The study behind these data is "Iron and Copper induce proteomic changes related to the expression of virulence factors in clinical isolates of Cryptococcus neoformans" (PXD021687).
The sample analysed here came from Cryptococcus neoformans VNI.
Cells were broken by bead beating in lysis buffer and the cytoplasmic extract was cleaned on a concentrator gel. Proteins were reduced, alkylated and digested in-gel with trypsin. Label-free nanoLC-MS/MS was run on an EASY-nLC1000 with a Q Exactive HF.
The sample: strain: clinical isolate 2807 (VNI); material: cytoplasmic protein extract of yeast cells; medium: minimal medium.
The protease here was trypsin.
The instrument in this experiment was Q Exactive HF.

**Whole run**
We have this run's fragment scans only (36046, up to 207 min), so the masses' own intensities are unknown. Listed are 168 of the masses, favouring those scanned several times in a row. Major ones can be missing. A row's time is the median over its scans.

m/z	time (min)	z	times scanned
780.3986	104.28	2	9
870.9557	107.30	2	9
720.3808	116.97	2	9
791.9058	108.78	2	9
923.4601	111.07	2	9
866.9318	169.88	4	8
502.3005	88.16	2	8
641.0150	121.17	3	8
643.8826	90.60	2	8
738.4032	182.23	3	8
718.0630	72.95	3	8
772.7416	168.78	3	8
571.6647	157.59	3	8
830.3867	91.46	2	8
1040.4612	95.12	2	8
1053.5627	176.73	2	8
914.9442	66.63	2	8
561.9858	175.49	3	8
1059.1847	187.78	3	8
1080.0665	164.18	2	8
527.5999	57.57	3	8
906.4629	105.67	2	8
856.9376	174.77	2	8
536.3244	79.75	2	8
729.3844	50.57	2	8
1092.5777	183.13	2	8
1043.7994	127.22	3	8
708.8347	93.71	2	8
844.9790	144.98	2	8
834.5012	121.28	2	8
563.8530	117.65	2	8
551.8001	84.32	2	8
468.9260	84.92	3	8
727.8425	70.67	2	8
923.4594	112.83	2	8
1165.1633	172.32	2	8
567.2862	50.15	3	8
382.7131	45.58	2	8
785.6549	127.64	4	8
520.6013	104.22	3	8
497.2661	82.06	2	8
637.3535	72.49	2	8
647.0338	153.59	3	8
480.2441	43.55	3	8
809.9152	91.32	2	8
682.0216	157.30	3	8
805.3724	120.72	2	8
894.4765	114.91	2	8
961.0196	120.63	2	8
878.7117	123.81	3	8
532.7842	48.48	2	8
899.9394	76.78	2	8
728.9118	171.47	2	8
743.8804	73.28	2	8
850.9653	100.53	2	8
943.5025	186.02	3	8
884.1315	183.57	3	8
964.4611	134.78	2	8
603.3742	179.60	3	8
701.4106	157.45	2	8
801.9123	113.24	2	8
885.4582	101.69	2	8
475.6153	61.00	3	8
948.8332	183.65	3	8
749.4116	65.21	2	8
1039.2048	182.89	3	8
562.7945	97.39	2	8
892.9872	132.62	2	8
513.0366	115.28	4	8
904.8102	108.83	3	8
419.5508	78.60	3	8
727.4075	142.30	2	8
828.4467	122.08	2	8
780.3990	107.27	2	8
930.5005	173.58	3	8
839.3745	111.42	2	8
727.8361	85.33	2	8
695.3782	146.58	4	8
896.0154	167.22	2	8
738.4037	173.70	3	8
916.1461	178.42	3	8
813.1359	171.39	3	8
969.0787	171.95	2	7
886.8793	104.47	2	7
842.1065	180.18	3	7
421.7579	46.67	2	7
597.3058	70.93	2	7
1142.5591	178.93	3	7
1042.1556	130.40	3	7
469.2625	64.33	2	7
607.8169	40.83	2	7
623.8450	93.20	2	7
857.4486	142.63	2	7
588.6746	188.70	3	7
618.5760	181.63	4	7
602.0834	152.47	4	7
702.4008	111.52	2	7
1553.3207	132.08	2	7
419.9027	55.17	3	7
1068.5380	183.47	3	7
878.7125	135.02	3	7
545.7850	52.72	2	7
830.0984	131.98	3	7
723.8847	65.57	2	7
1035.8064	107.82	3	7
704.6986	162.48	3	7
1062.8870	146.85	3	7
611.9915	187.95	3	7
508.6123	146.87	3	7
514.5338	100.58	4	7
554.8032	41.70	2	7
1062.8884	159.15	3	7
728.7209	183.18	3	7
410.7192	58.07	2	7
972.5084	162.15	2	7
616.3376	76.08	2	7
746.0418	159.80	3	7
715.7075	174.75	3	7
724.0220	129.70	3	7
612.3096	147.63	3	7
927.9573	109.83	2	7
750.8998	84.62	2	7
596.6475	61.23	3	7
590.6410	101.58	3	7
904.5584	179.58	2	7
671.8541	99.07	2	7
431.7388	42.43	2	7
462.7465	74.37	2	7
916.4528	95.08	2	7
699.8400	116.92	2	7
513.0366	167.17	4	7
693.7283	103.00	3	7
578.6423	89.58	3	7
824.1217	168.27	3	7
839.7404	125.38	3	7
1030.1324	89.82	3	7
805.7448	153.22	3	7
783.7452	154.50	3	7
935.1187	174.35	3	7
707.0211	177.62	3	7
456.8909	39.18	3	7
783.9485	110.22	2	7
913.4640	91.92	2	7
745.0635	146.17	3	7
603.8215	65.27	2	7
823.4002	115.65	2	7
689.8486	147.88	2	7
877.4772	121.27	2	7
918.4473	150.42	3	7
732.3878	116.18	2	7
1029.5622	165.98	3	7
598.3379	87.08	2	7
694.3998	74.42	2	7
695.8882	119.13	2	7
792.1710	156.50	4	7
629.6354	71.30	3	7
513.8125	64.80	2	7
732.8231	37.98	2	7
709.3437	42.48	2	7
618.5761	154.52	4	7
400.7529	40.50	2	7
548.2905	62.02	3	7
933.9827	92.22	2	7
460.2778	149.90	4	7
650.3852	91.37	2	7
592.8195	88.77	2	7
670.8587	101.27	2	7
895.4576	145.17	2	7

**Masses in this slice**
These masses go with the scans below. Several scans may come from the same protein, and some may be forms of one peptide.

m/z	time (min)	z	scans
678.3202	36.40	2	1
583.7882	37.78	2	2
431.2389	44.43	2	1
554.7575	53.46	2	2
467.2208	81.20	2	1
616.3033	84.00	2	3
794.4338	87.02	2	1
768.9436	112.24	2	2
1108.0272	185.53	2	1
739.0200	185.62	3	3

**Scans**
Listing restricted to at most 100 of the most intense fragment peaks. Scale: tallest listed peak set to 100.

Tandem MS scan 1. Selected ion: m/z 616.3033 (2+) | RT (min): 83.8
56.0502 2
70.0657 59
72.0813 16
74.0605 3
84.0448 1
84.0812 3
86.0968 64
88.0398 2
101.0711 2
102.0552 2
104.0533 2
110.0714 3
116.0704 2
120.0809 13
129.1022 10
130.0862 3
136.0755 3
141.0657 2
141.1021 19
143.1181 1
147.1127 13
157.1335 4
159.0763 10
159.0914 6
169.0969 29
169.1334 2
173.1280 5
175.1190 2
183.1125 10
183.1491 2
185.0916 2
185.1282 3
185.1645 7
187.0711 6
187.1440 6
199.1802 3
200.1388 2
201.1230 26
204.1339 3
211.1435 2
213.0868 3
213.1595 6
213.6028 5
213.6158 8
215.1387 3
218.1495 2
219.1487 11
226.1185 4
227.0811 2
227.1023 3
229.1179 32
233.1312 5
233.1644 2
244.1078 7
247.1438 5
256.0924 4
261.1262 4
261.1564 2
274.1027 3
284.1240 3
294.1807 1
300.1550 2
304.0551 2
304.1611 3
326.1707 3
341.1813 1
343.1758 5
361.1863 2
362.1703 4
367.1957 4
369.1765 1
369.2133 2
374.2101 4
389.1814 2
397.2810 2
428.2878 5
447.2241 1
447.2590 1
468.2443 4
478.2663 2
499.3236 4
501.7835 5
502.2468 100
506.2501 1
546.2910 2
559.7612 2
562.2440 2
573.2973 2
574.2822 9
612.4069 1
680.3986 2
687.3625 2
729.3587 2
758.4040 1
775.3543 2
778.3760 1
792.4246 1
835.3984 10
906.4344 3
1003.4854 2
Peptide matches: {"LDPAGYFTGYK": "high"}
Source protein: Proteasome subunit alpha type (CNAG_04001, J9VJB8)
Assignments:
* 502.2468 = y9^2+
* 86.0968 = immonium L/I
* 70.0657 = immonium P
* 229.1179 = b2
* 169.0969 = int(PA)
* 201.1230 = a2
* 141.1021 = int(PA-CO)
* 147.1127 = y1
* 120.0809 = immonium F
* 835.3984 = y7
* 159.0763 = int(TG)
* 129.1022 = y1-H2O
* 367.1957 = y3
* 468.2443 = y4
* 226.1185 = int(PAG)
* 130.0862 = y1-NH3
* 326.1707 = b3
* 284.1240 = int(DPA)
* 213.0868 = int(DP)
* 84.0812 = immonium K-NH3
* 906.4344 = y8
* 136.0755 = immonium Y
* 74.0605 = immonium T
* 141.0657 = int(TG-H2O)
* 389.1814 = int(PAGY)
* 185.0916 = int(DP-CO)
* 1003.4854 = y9
* 559.7612 = y10^2+
* 88.0398 = immonium D
* 778.3760 = y6

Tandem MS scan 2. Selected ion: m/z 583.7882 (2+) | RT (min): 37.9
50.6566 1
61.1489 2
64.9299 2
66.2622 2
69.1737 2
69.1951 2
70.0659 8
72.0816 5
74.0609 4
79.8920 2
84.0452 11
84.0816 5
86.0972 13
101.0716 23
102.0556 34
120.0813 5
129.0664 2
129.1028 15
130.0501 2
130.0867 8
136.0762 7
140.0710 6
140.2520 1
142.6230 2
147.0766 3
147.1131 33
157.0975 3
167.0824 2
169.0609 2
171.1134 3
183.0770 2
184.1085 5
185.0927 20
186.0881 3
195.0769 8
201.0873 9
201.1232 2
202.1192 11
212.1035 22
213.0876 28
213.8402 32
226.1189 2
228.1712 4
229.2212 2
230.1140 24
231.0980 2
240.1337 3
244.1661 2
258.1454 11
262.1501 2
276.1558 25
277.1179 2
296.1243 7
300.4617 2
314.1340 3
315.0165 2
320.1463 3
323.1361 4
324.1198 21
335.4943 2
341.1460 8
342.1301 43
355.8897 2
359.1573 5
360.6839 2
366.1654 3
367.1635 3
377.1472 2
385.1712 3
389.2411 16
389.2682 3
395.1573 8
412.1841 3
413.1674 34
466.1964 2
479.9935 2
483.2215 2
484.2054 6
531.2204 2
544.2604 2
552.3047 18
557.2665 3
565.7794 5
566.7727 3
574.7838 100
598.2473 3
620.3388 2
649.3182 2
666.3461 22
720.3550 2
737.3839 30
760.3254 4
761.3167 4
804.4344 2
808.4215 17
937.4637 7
Peptide matches: {"QTEAANYLEK": "high"}
Source protein: Proteasome subunit alpha type (CNAG_04001, J9VJB8)
Assignments:
* 574.7838 = precursor-H2O^2+
* 342.1301 = b3-NH3
* 102.0556 = immonium E
* 413.1674 = b4-NH3
* 147.1131 = y1
* 737.3839 = y6
* 213.0876 = b2-NH3
* 276.1558 = y2
* 230.1140 = b2
* 101.0716 = a1
* 666.3461 = y5
* 212.1035 = b2-H2O
* 552.3047 = y4
* 808.4215 = y7
* 389.2411 = y3
* 129.1028 = y1-H2O
* 86.0972 = immonium L/I
* 84.0452 = immonium E-H2O
* 202.1192 = a2
* 258.1454 = y2-H2O
* 201.0873 = int(EA)
* 130.0867 = y1-NH3
* 341.1460 = b3-H2O
* 136.0762 = immonium Y
* 937.4637 = y8
* 484.2054 = b5-NH3
* 84.0816 = immonium K-NH3
* 359.1573 = b3
* 74.0609 = immonium T
* 761.3167 = b7-NH3
* 760.3254 = b7-H2O
* 186.0881 = int(AN)
* 412.1841 = b4-H2O
* 598.2473 = b6-NH3
* 649.3182 = y5-NH3
* 360.6839 = y6-NH3^2+
* 720.3550 = y6-NH3
* 183.0770 = int(EA-H2O)
* 231.0980 = int(TE)
* 483.2215 = b5-H2O

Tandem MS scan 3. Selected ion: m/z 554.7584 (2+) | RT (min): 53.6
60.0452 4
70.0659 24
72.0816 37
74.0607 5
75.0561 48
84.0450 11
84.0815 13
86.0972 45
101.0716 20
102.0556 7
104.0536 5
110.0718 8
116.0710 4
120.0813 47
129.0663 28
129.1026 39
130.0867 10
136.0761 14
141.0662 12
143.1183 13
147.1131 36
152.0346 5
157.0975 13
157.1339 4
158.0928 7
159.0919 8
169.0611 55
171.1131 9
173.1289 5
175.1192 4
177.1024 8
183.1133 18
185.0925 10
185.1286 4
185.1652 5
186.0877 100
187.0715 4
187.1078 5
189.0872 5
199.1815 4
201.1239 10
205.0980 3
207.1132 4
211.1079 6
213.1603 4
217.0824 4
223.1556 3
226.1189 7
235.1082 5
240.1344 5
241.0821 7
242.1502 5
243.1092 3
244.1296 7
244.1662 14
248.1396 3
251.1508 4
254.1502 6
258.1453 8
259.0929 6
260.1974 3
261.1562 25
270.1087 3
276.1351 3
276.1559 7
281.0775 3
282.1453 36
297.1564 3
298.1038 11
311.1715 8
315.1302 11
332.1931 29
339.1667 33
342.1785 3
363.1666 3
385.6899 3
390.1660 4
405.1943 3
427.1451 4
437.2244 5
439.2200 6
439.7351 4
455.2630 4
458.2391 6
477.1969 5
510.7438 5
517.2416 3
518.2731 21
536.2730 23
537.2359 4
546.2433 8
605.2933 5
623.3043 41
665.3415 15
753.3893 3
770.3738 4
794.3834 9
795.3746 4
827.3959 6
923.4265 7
Peptide matches: {"GQEEFWANK": "high"}
Source protein: Nitroreductase (CNAG_02692, J9VN36)
Assignments:
* 186.0877 = b2
* 169.0611 = b2-NH3
* 120.0813 = immonium F
* 129.1026 = y1-H2O
* 147.1131 = y1
* 332.1931 = y3
* 261.1562 = y2
* 518.2731 = y4
* 101.0716 = immonium Q
* 665.3415 = y5
* 84.0815 = immonium K-NH3
* 315.1302 = b3
* 298.1038 = b3-NH3
* 84.0450 = immonium E-H2O
* 130.0867 = y1-NH3
* 794.3834 = y6
* 159.0919 = immonium W
* 546.2433 = precursor-NH3^2+
* 102.0556 = immonium E
* 923.4265 = y7
* 158.0928 = a2
* 244.1296 = y2-NH3
* 427.1451 = b4-NH3
* 517.2416 = y8-H2O^2+
* 405.1943 = int(FWA)

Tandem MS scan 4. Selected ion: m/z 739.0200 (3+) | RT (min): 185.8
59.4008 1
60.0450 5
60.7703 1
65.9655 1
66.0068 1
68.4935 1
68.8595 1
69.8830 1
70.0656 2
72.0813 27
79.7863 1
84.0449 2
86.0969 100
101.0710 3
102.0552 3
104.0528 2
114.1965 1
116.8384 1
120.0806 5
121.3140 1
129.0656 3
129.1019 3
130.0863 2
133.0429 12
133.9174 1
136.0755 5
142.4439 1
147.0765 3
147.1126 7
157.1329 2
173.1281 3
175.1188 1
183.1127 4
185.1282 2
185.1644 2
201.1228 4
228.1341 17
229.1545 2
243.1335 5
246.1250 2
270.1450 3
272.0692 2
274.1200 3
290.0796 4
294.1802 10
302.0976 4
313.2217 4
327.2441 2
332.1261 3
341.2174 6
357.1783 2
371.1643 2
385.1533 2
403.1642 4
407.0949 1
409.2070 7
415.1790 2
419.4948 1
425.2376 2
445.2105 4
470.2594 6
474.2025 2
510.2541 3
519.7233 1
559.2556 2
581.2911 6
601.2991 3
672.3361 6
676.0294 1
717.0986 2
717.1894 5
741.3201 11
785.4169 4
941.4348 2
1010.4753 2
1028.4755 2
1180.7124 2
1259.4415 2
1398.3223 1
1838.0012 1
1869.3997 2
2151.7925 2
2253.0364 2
Peptide matches: {"AGVIEMAIEC[Carbamidomethyl]LSSIC[Carbamidomethyl]ATDFK": "high"}
Source protein: Proteasome subunit alpha type (CNAG_04001, J9VJB8)
Assignments:
* 86.0969 = immonium L/I
* 72.0813 = immonium V
* 228.1341 = b3
* 133.0429 = immonium C(cam)
* 741.3201 = y6
* 294.1802 = y2
* 147.1126 = y1
* 409.2070 = y3
* 470.2594 = b5
* 672.3361 = b7
* 581.2911 = y5
* 341.2174 = b4
* 243.1335 = int(IE)
* 120.0806 = immonium F
* 60.0450 = immonium S
* 313.2217 = a4
* 403.1642 = int(IEC[Carbamidomethyl])
* 290.0796 = int(EC[Carbamidomethyl])
* 785.4169 = b8
* 445.2105 = int(IEMA)
* 201.1228 = int(LS)
* 183.1127 = int(LS-H2O)
* 101.0710 = a2
* 102.0552 = immonium E
* 601.2991 = b6
* 173.1281 = int(LS-CO)
* 129.1019 = y1-H2O
* 510.2541 = y4
* 129.0656 = b2
* 274.1200 = int(C[Carbamidomethyl]L)
* 332.1261 = int(EMA)
* 272.0692 = int(EC[Carbamidomethyl]-H2O)
* 474.2025 = int(AIEC[Carbamidomethyl])
* 941.4348 = y8
* 371.1643 = y6^2+
* 130.0863 = y1-NH3
* 1028.4755 = y9
* 185.1282 = int(AI)
* 84.0449 = immonium E-H2O
* 157.1329 = int(AI-CO)
* 246.1250 = int(C[Carbamidomethyl]L-CO)
* 385.1533 = int(IEC[Carbamidomethyl]-H2O)
* 104.0528 = immonium M

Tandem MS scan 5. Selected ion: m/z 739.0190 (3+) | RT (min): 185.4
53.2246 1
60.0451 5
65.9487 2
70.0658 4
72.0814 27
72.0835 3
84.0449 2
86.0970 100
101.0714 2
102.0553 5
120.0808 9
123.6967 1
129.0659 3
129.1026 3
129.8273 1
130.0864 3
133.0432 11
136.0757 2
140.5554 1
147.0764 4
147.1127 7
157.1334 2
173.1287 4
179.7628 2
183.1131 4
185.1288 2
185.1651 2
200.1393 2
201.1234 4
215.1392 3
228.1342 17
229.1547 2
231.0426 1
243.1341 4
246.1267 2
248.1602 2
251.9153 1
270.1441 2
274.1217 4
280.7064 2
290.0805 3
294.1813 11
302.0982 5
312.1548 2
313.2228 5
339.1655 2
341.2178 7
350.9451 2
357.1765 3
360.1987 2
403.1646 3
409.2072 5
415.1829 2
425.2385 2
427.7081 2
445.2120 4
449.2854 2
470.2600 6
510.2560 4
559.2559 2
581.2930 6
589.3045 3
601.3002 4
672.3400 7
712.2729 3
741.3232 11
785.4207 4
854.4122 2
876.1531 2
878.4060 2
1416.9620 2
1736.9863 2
The same precursor as scan 4 and at about the same time. Shared peaks include scan 4's b7, b8, y1, y2, y3, y4, y5 and y6.
Peptide matches: {"AGVIEMAIEC[Carbamidomethyl]LSSIC[Carbamidomethyl]ATDFK": "high"}
Source protein: Proteasome subunit alpha type (CNAG_04001, J9VJB8)
Assignments:
* 86.0970 = immonium L/I
* 72.0814 = immonium V
* 228.1342 = b3
* 741.3232 = y6
* 294.1813 = y2
* 133.0432 = immonium C(cam)
* 120.0808 = immonium F
* 672.3400 = b7
* 147.1127 = y1
* 341.2178 = b4
* 470.2600 = b5
* 581.2930 = y5
* 409.2072 = y3
* 60.0451 = immonium S
* 102.0553 = immonium E
* 313.2228 = a4
* 173.1287 = int(LS-CO)
* 445.2120 = int(IEMA)
* 243.1341 = int(IE)
* 510.2560 = y4
* 601.3002 = b6
* 785.4207 = b8
* 201.1234 = int(LS)
* 183.1131 = int(LS-H2O)
* 274.1217 = int(C[Carbamidomethyl]L)
* 290.0805 = int(EC[Carbamidomethyl])
* 129.1026 = y1-H2O
* 215.1392 = int(IE-CO)
* 403.1646 = int(IEC[Carbamidomethyl])
* 129.0659 = b2
* 130.0864 = y1-NH3
* 101.0714 = a2
* 427.7081 = y7^2+
* 157.1334 = int(AI-CO)
* 200.1393 = a3
* 84.0449 = immonium E-H2O
* 185.1288 = int(AI)
* 854.4122 = y7
* 246.1267 = int(C[Carbamidomethyl]L-CO)

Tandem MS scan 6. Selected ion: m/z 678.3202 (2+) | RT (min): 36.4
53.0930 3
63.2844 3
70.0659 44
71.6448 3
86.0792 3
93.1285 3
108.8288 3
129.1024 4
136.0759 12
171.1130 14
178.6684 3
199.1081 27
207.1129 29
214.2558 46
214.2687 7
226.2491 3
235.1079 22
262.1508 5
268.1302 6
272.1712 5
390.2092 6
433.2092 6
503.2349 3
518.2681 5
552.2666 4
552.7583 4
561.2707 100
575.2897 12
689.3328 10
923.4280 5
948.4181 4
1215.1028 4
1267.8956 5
Peptide matches: {"YAPTSFNGQQSR": "high"}
Source protein: Nitroreductase (CNAG_02692, J9VN36)
Assignments:
* 561.2707 = y10^2+
* 70.0659 = immonium P
* 207.1129 = a2
* 199.1081 = int(PT)
* 235.1079 = b2
* 171.1130 = int(PT-CO)
* 136.0759 = immonium Y
* 575.2897 = y5
* 689.3328 = y6
* 433.2092 = b4
* 390.2092 = y3
* 262.1508 = y2
* 923.4280 = y8
* 518.2681 = y4
* 552.2666 = y10-H2O^2+
* 552.7583 = y10-NH3^2+
* 948.4181 = b9-H2O

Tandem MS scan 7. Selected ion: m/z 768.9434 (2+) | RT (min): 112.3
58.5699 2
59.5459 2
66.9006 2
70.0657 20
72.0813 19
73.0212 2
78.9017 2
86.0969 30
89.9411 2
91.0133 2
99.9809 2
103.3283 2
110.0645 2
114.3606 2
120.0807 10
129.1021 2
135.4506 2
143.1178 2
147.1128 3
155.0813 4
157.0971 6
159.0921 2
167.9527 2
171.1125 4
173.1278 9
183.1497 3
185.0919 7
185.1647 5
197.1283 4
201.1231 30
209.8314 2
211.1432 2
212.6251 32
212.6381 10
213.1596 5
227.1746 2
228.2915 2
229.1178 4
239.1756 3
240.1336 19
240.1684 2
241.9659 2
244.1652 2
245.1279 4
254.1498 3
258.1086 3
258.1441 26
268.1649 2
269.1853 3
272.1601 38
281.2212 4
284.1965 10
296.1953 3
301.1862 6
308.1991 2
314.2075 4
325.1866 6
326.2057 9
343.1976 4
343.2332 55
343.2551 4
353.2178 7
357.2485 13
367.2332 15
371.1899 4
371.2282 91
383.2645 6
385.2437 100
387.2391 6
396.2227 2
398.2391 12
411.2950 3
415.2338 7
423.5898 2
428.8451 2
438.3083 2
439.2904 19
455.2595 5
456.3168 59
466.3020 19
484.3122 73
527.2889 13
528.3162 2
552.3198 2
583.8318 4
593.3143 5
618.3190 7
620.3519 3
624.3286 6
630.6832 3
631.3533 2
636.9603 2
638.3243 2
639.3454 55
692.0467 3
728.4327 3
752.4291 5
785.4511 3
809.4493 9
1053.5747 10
Peptide matches: {"VTGLLPFGIPSGPPGK": "high"}
Source protein: Nitroreductase (CNAG_02692, J9VN36)
Assignments:
* 385.2437 = int(TGLL)
* 371.2282 = b4
* 484.3122 = b5
* 456.3168 = a5
* 639.3454 = y7
* 343.2332 = a4
* 272.1601 = int(TGL)
* 86.0969 = immonium L/I
* 201.1231 = b2
* 258.1441 = b3
* 70.0657 = immonium P
* 240.1336 = b3-H2O
* 466.3020 = b5-H2O
* 72.0813 = immonium V
* 527.2889 = y11^2+
* 398.2391 = y4
* 284.1965 = int(GLL)
* 1053.5747 = y11
* 120.0807 = immonium F
* 809.4493 = y9
* 173.1278 = a2
* 353.2178 = b4-H2O
* 185.0919 = int(PS)
* 415.2338 = int(LPFG)
* 301.1862 = y3
* 157.0971 = int(PS-CO)
* 752.4291 = y8
* 455.2595 = y5
* 583.8318 = y12^2+
* 171.1125 = int(GL)
* 245.1279 = int(PF)
* 155.0813 = int(GP)
* 254.1498 = int(TGL-H2O)
* 728.4327 = b7
* 183.1497 = int(LP-CO)
* 147.1128 = y1
* 785.4511 = b8
* 143.1178 = int(GL-CO)
* 396.2227 = y9-H2O^2+
* 227.1746 = int(LL)
* 268.1649 = int(GIP)
* 129.1021 = y1-H2O
* 211.1432 = int(LP)

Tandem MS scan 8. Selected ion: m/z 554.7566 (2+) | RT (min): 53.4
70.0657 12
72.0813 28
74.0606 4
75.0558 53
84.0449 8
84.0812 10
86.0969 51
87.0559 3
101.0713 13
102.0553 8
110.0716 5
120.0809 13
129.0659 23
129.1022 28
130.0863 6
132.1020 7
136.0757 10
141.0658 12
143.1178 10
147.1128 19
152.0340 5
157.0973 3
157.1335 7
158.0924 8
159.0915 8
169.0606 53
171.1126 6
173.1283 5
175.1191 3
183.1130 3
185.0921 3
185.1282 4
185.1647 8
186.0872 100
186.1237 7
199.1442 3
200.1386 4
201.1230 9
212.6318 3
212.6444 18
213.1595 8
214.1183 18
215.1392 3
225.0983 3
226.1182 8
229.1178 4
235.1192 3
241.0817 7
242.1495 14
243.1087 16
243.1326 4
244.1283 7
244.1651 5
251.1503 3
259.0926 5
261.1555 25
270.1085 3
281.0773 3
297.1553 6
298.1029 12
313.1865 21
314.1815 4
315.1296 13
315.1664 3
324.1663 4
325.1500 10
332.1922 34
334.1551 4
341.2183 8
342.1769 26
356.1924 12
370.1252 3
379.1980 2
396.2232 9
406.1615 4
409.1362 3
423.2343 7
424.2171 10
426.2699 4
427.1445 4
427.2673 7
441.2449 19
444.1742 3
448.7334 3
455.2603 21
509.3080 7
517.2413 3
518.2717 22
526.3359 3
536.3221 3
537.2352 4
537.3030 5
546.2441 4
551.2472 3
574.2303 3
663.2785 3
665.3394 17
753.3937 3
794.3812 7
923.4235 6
The same precursor as scan 3 and at about the same time. Recurring here: that scan's b3, y1, y2, y3, y4, y5, y6 and y7.
Peptide matches: {"GQEEFWANK": "high"}
Source protein: Nitroreductase (CNAG_02692, J9VN36)
Assignments:
* 186.0872 = b2
* 169.0606 = b2-NH3
* 332.1922 = y3
* 129.1022 = y1-H2O
* 261.1555 = y2
* 518.2717 = y4
* 147.1128 = y1
* 665.3394 = y5
* 315.1296 = b3
* 101.0713 = immonium Q
* 120.0809 = immonium F
* 298.1029 = b3-NH3
* 84.0812 = immonium K-NH3
* 84.0449 = immonium E-H2O
* 158.0924 = a2
* 102.0553 = immonium E
* 159.0915 = immonium W
* 244.1283 = y2-NH3
* 794.3812 = y6
* 923.4235 = y7
* 130.0863 = y1-NH3
* 427.1445 = b4-NH3
* 546.2441 = precursor-NH3^2+
* 314.1815 = y3-H2O
* 406.1615 = int(EEF)
* 517.2413 = y8-H2O^2+
* 87.0559 = immonium N
* 315.1664 = y3-NH3
* 444.1742 = b4

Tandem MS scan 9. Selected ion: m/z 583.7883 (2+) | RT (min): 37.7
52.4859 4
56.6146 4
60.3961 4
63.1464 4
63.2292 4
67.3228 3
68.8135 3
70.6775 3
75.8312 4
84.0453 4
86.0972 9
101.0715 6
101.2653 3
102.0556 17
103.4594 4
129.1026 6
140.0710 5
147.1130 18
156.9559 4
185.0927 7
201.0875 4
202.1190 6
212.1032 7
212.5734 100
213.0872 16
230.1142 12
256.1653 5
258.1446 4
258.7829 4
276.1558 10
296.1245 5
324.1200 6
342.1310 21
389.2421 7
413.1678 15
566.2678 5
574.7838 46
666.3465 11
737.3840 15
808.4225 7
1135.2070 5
Same precursor as scan 2 and at about the same time. Recurring here: scan 2's b2, y1, y2, y3, y5, y6 and y7.
Peptide matches: {"QTEAANYLEK": "high"}
Source protein: Proteasome subunit alpha type (CNAG_04001, J9VJB8)
Assignments:
* 574.7838 = precursor-H2O^2+
* 342.1310 = b3-NH3
* 147.1130 = y1
* 102.0556 = immonium E
* 213.0872 = b2-NH3
* 413.1678 = b4-NH3
* 737.3840 = y6
* 230.1142 = b2
* 666.3465 = y5
* 276.1558 = y2
* 86.0972 = immonium L/I
* 212.1032 = b2-H2O
* 808.4225 = y7
* 389.2421 = y3
* 101.0715 = a1
* 202.1190 = a2
* 129.1026 = y1-H2O
* 201.0875 = int(EA)
* 258.1446 = y2-H2O
* 84.0453 = immonium E-H2O

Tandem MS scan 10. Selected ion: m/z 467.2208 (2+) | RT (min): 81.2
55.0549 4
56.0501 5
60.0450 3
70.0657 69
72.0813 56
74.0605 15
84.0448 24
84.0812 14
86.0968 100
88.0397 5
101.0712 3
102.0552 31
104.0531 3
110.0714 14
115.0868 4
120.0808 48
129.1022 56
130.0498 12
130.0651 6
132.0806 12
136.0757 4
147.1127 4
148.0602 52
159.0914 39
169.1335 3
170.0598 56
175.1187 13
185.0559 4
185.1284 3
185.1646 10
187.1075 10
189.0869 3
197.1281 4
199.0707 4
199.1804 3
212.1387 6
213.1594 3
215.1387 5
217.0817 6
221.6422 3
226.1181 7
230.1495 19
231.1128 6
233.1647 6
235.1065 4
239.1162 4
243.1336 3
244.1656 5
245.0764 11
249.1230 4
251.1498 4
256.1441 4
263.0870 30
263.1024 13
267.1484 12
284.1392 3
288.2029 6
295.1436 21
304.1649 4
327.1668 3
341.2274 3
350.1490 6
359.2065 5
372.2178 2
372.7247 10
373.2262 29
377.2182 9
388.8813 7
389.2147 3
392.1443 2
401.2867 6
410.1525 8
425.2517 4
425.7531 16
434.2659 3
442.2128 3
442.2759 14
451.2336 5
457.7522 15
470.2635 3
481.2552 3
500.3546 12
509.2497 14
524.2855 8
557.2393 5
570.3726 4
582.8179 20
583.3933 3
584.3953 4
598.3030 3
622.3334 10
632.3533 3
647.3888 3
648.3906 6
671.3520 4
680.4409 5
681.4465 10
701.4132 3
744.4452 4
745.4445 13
Peptide matches: {"TKFFFDE": "high"}
Source protein: Nitroreductase (CNAG_02692, J9VN36)
Assignments:
* 148.0602 = y1
* 120.0808 = immonium F
* 102.0552 = immonium E
* 263.0870 = y2
* 84.0448 = immonium E-H2O
* 230.1495 = b2
* 74.0605 = a1
* 84.0812 = immonium K-NH3
* 130.0498 = y1-H2O
* 245.0764 = y2-H2O
* 377.2182 = b3
* 410.1525 = y3
* 524.2855 = b4
* 212.1387 = b2-H2O
* 359.2065 = b3-H2O
* 88.0397 = immonium D
* 671.3520 = b5
* 392.1443 = y3-H2O
Apparently also in the isolation window: WPM[Oxidation]VILR (2+), giving y1 175.1187, b2 284.1392, y2 288.2029, y3 401.2867, y4 500.3546, y5 647.3888, y6 744.4452

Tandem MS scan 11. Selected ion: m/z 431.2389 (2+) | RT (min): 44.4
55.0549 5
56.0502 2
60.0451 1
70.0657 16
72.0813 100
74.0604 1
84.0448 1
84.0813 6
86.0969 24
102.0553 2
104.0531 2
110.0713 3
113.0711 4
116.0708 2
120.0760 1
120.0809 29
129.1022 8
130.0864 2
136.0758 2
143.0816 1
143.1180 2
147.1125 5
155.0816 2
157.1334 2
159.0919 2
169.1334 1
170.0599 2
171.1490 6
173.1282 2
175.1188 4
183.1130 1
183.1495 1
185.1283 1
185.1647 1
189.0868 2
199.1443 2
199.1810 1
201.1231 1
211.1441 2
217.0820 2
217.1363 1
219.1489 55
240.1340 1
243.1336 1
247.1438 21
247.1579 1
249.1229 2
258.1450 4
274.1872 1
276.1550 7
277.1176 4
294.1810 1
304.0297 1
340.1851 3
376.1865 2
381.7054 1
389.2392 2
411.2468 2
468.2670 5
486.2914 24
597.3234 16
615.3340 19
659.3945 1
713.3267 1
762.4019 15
Peptide matches: {"VFEPIEK": "high"}
Source protein: Nitroreductase (CNAG_02692, J9VN36)
Assignments:
* 72.0813 = immonium V
* 219.1489 = a2
* 120.0809 = immonium F
* 486.2914 = y4
* 86.0969 = immonium L/I
* 247.1438 = b2
* 615.3340 = y5
* 597.3234 = y5-H2O
* 70.0657 = immonium P
* 762.4019 = y6
* 129.1022 = y1-H2O
* 276.1550 = y2
* 84.0813 = immonium K-NH3
* 147.1125 = y1
* 258.1450 = y2-H2O
* 277.1176 = int(FE)
* 340.1851 = int(EPI)
* 102.0553 = immonium E
* 389.2392 = y3
* 130.0864 = y1-NH3
* 211.1441 = int(PI)
* 249.1229 = int(FE-CO)
* 376.1865 = b3
* 243.1336 = int(IE)
* 381.7054 = y6^2+
* 183.1495 = int(PI-CO)
* 84.0448 = immonium E-H2O

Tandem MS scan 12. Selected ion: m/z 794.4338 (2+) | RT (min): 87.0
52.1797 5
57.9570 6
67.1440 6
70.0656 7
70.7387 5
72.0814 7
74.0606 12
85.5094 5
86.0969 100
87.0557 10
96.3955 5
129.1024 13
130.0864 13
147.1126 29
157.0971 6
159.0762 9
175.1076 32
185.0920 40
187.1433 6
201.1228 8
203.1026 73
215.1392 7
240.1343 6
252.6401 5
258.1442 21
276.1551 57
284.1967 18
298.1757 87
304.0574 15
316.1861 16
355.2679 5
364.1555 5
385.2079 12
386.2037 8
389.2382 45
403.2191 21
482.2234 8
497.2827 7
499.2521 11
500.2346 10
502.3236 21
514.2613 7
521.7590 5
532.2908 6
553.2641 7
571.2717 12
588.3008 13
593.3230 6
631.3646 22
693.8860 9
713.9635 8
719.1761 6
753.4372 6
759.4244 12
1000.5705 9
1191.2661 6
Peptide matches: {"TTLSNAQLQELIEK": "high"}
Source protein: Nitroreductase (CNAG_02692, J9VN36)
Assignments:
* 86.0969 = immonium L/I
* 298.1757 = b3-H2O
* 203.1026 = b2
* 276.1551 = y2
* 389.2382 = y3
* 185.0920 = b2-H2O
* 175.1076 = a2
* 147.1126 = y1
* 631.3646 = y5
* 502.3236 = y4
* 403.2191 = b4
* 258.1442 = y2-H2O
* 316.1861 = b3
* 129.1024 = y1-H2O
* 130.0864 = y1-NH3
* 588.3008 = b6
* 759.4244 = y6
* 571.2717 = b6-NH3
* 385.2079 = b4-H2O
* 74.0606 = a1
* 499.2521 = b5-H2O
* 87.0557 = immonium N
* 500.2346 = b5-NH3
* 1000.5705 = y8
* 386.2037 = int(LSNA)
* 201.1228 = int(LS)
* 215.1392 = int(TL)
* 187.1433 = int(TL-CO)
* 593.3230 = y10^2+

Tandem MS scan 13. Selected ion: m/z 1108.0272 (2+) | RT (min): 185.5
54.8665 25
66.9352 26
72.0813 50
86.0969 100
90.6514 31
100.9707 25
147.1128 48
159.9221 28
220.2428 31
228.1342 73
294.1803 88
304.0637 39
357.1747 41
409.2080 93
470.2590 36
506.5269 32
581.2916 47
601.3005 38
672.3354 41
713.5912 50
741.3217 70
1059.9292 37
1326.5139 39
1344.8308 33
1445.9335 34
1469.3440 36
The same neutral mass as scan 4, at another charge and at about the same time. The peaks in common include scan 4's b5, b6, b7, y1, y2, y3, y5 and y6.
Peptide matches: {"AGVIEMAIEC[Carbamidomethyl]LSSIC[Carbamidomethyl]ATDFK": "fairly high"}
Source protein: Proteasome subunit alpha type (CNAG_04001, J9VJB8)
Assignments:
* 86.0969 = immonium L/I
* 409.2080 = y3
* 294.1803 = y2
* 228.1342 = b3
* 741.3217 = y6
* 72.0813 = immonium V
* 147.1128 = y1
* 581.2916 = y5
* 672.3354 = b7
* 601.3005 = b6
* 470.2590 = b5

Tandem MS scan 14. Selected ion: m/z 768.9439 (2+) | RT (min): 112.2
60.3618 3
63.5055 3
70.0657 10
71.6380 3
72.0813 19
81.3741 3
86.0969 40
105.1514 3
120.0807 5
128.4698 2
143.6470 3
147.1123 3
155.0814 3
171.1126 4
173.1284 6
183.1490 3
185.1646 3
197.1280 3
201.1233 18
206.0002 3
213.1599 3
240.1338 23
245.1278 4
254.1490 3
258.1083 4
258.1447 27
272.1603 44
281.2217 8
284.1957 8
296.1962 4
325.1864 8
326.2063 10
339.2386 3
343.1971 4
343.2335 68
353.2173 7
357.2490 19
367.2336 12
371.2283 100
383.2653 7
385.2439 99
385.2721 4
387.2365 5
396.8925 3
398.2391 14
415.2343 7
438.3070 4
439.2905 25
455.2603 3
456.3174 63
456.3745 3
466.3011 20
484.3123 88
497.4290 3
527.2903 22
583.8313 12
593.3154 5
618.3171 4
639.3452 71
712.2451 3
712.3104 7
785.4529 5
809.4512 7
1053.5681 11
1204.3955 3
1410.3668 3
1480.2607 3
The same precursor as scan 7 and at about the same time. Recurring here: scan 7's y1, y4, y5, y7, y9, y11, y11^2+ and y12^2+.
Peptide matches: {"VTGLLPFGIPSGPPGK": "high"}
Source protein: Nitroreductase (CNAG_02692, J9VN36)
Assignments:
* 371.2283 = b4
* 385.2439 = int(TGLL)
* 484.3123 = b5
* 639.3452 = y7
* 343.2335 = a4
* 456.3174 = a5
* 272.1603 = int(TGL)
* 86.0969 = immonium L/I
* 258.1447 = b3
* 240.1338 = b3-H2O
* 527.2903 = y11^2+
* 466.3011 = b5-H2O
* 72.0813 = immonium V
* 201.1233 = b2
* 398.2391 = y4
* 583.8313 = y12^2+
* 1053.5681 = y11
* 70.0657 = immonium P
* 284.1957 = int(GLL)
* 353.2173 = b4-H2O
* 415.2343 = int(LPFG)
* 809.4512 = y9
* 173.1284 = a2
* 785.4529 = b8
* 120.0807 = immonium F
* 171.1126 = int(GL)
* 245.1278 = int(PF)
* 147.1123 = y1
* 155.0814 = int(GP)
* 455.2603 = y5
* 254.1490 = int(TGL-H2O)

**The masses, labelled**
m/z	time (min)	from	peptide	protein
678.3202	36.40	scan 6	YAPTSFNGQQSR	Nitroreductase (J9VN36)
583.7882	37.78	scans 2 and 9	QTEAANYLEK	Proteasome subunit alpha type (J9VJB8)
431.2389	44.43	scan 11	VFEPIEK	Nitroreductase (J9VN36)
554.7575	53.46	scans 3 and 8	GQEEFWANK	Nitroreductase (J9VN36)
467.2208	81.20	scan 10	TKFFFDE	Nitroreductase (J9VN36)
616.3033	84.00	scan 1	LDPAGYFTGYK	Proteasome subunit alpha type (J9VJB8)
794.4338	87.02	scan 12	TTLSNAQLQELIEK	Nitroreductase (J9VN36)
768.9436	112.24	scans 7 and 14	VTGLLPFGIPSGPPGK	Nitroreductase (J9VN36)
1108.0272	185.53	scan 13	AGVIEMAIEC[Carbamidomethyl]LSSIC[Carbamidomethyl]ATDFK	Proteasome subunit alpha type (J9VJB8)
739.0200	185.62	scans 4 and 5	AGVIEMAIEC[Carbamidomethyl]LSSIC[Carbamidomethyl]ATDFK	Proteasome subunit alpha type (J9VJB8)

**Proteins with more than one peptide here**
- Scans 1, 2, 4, 5, 9 and 13: 3 peptides of Proteasome subunit alpha type (CNAG_04001, J9VJB8). These scans cover residues 151-161, 169-178 and 193-212 of its 256 residues.
- Scans 3, 6, 7, 8, 10, 11, 12 and 14: 6 peptides of Nitroreductase (CNAG_02692, J9VN36). These scans cover residues 24-37, 41-52, 81-89, 178-193, 196-202 and 204-210 of its 210 residues.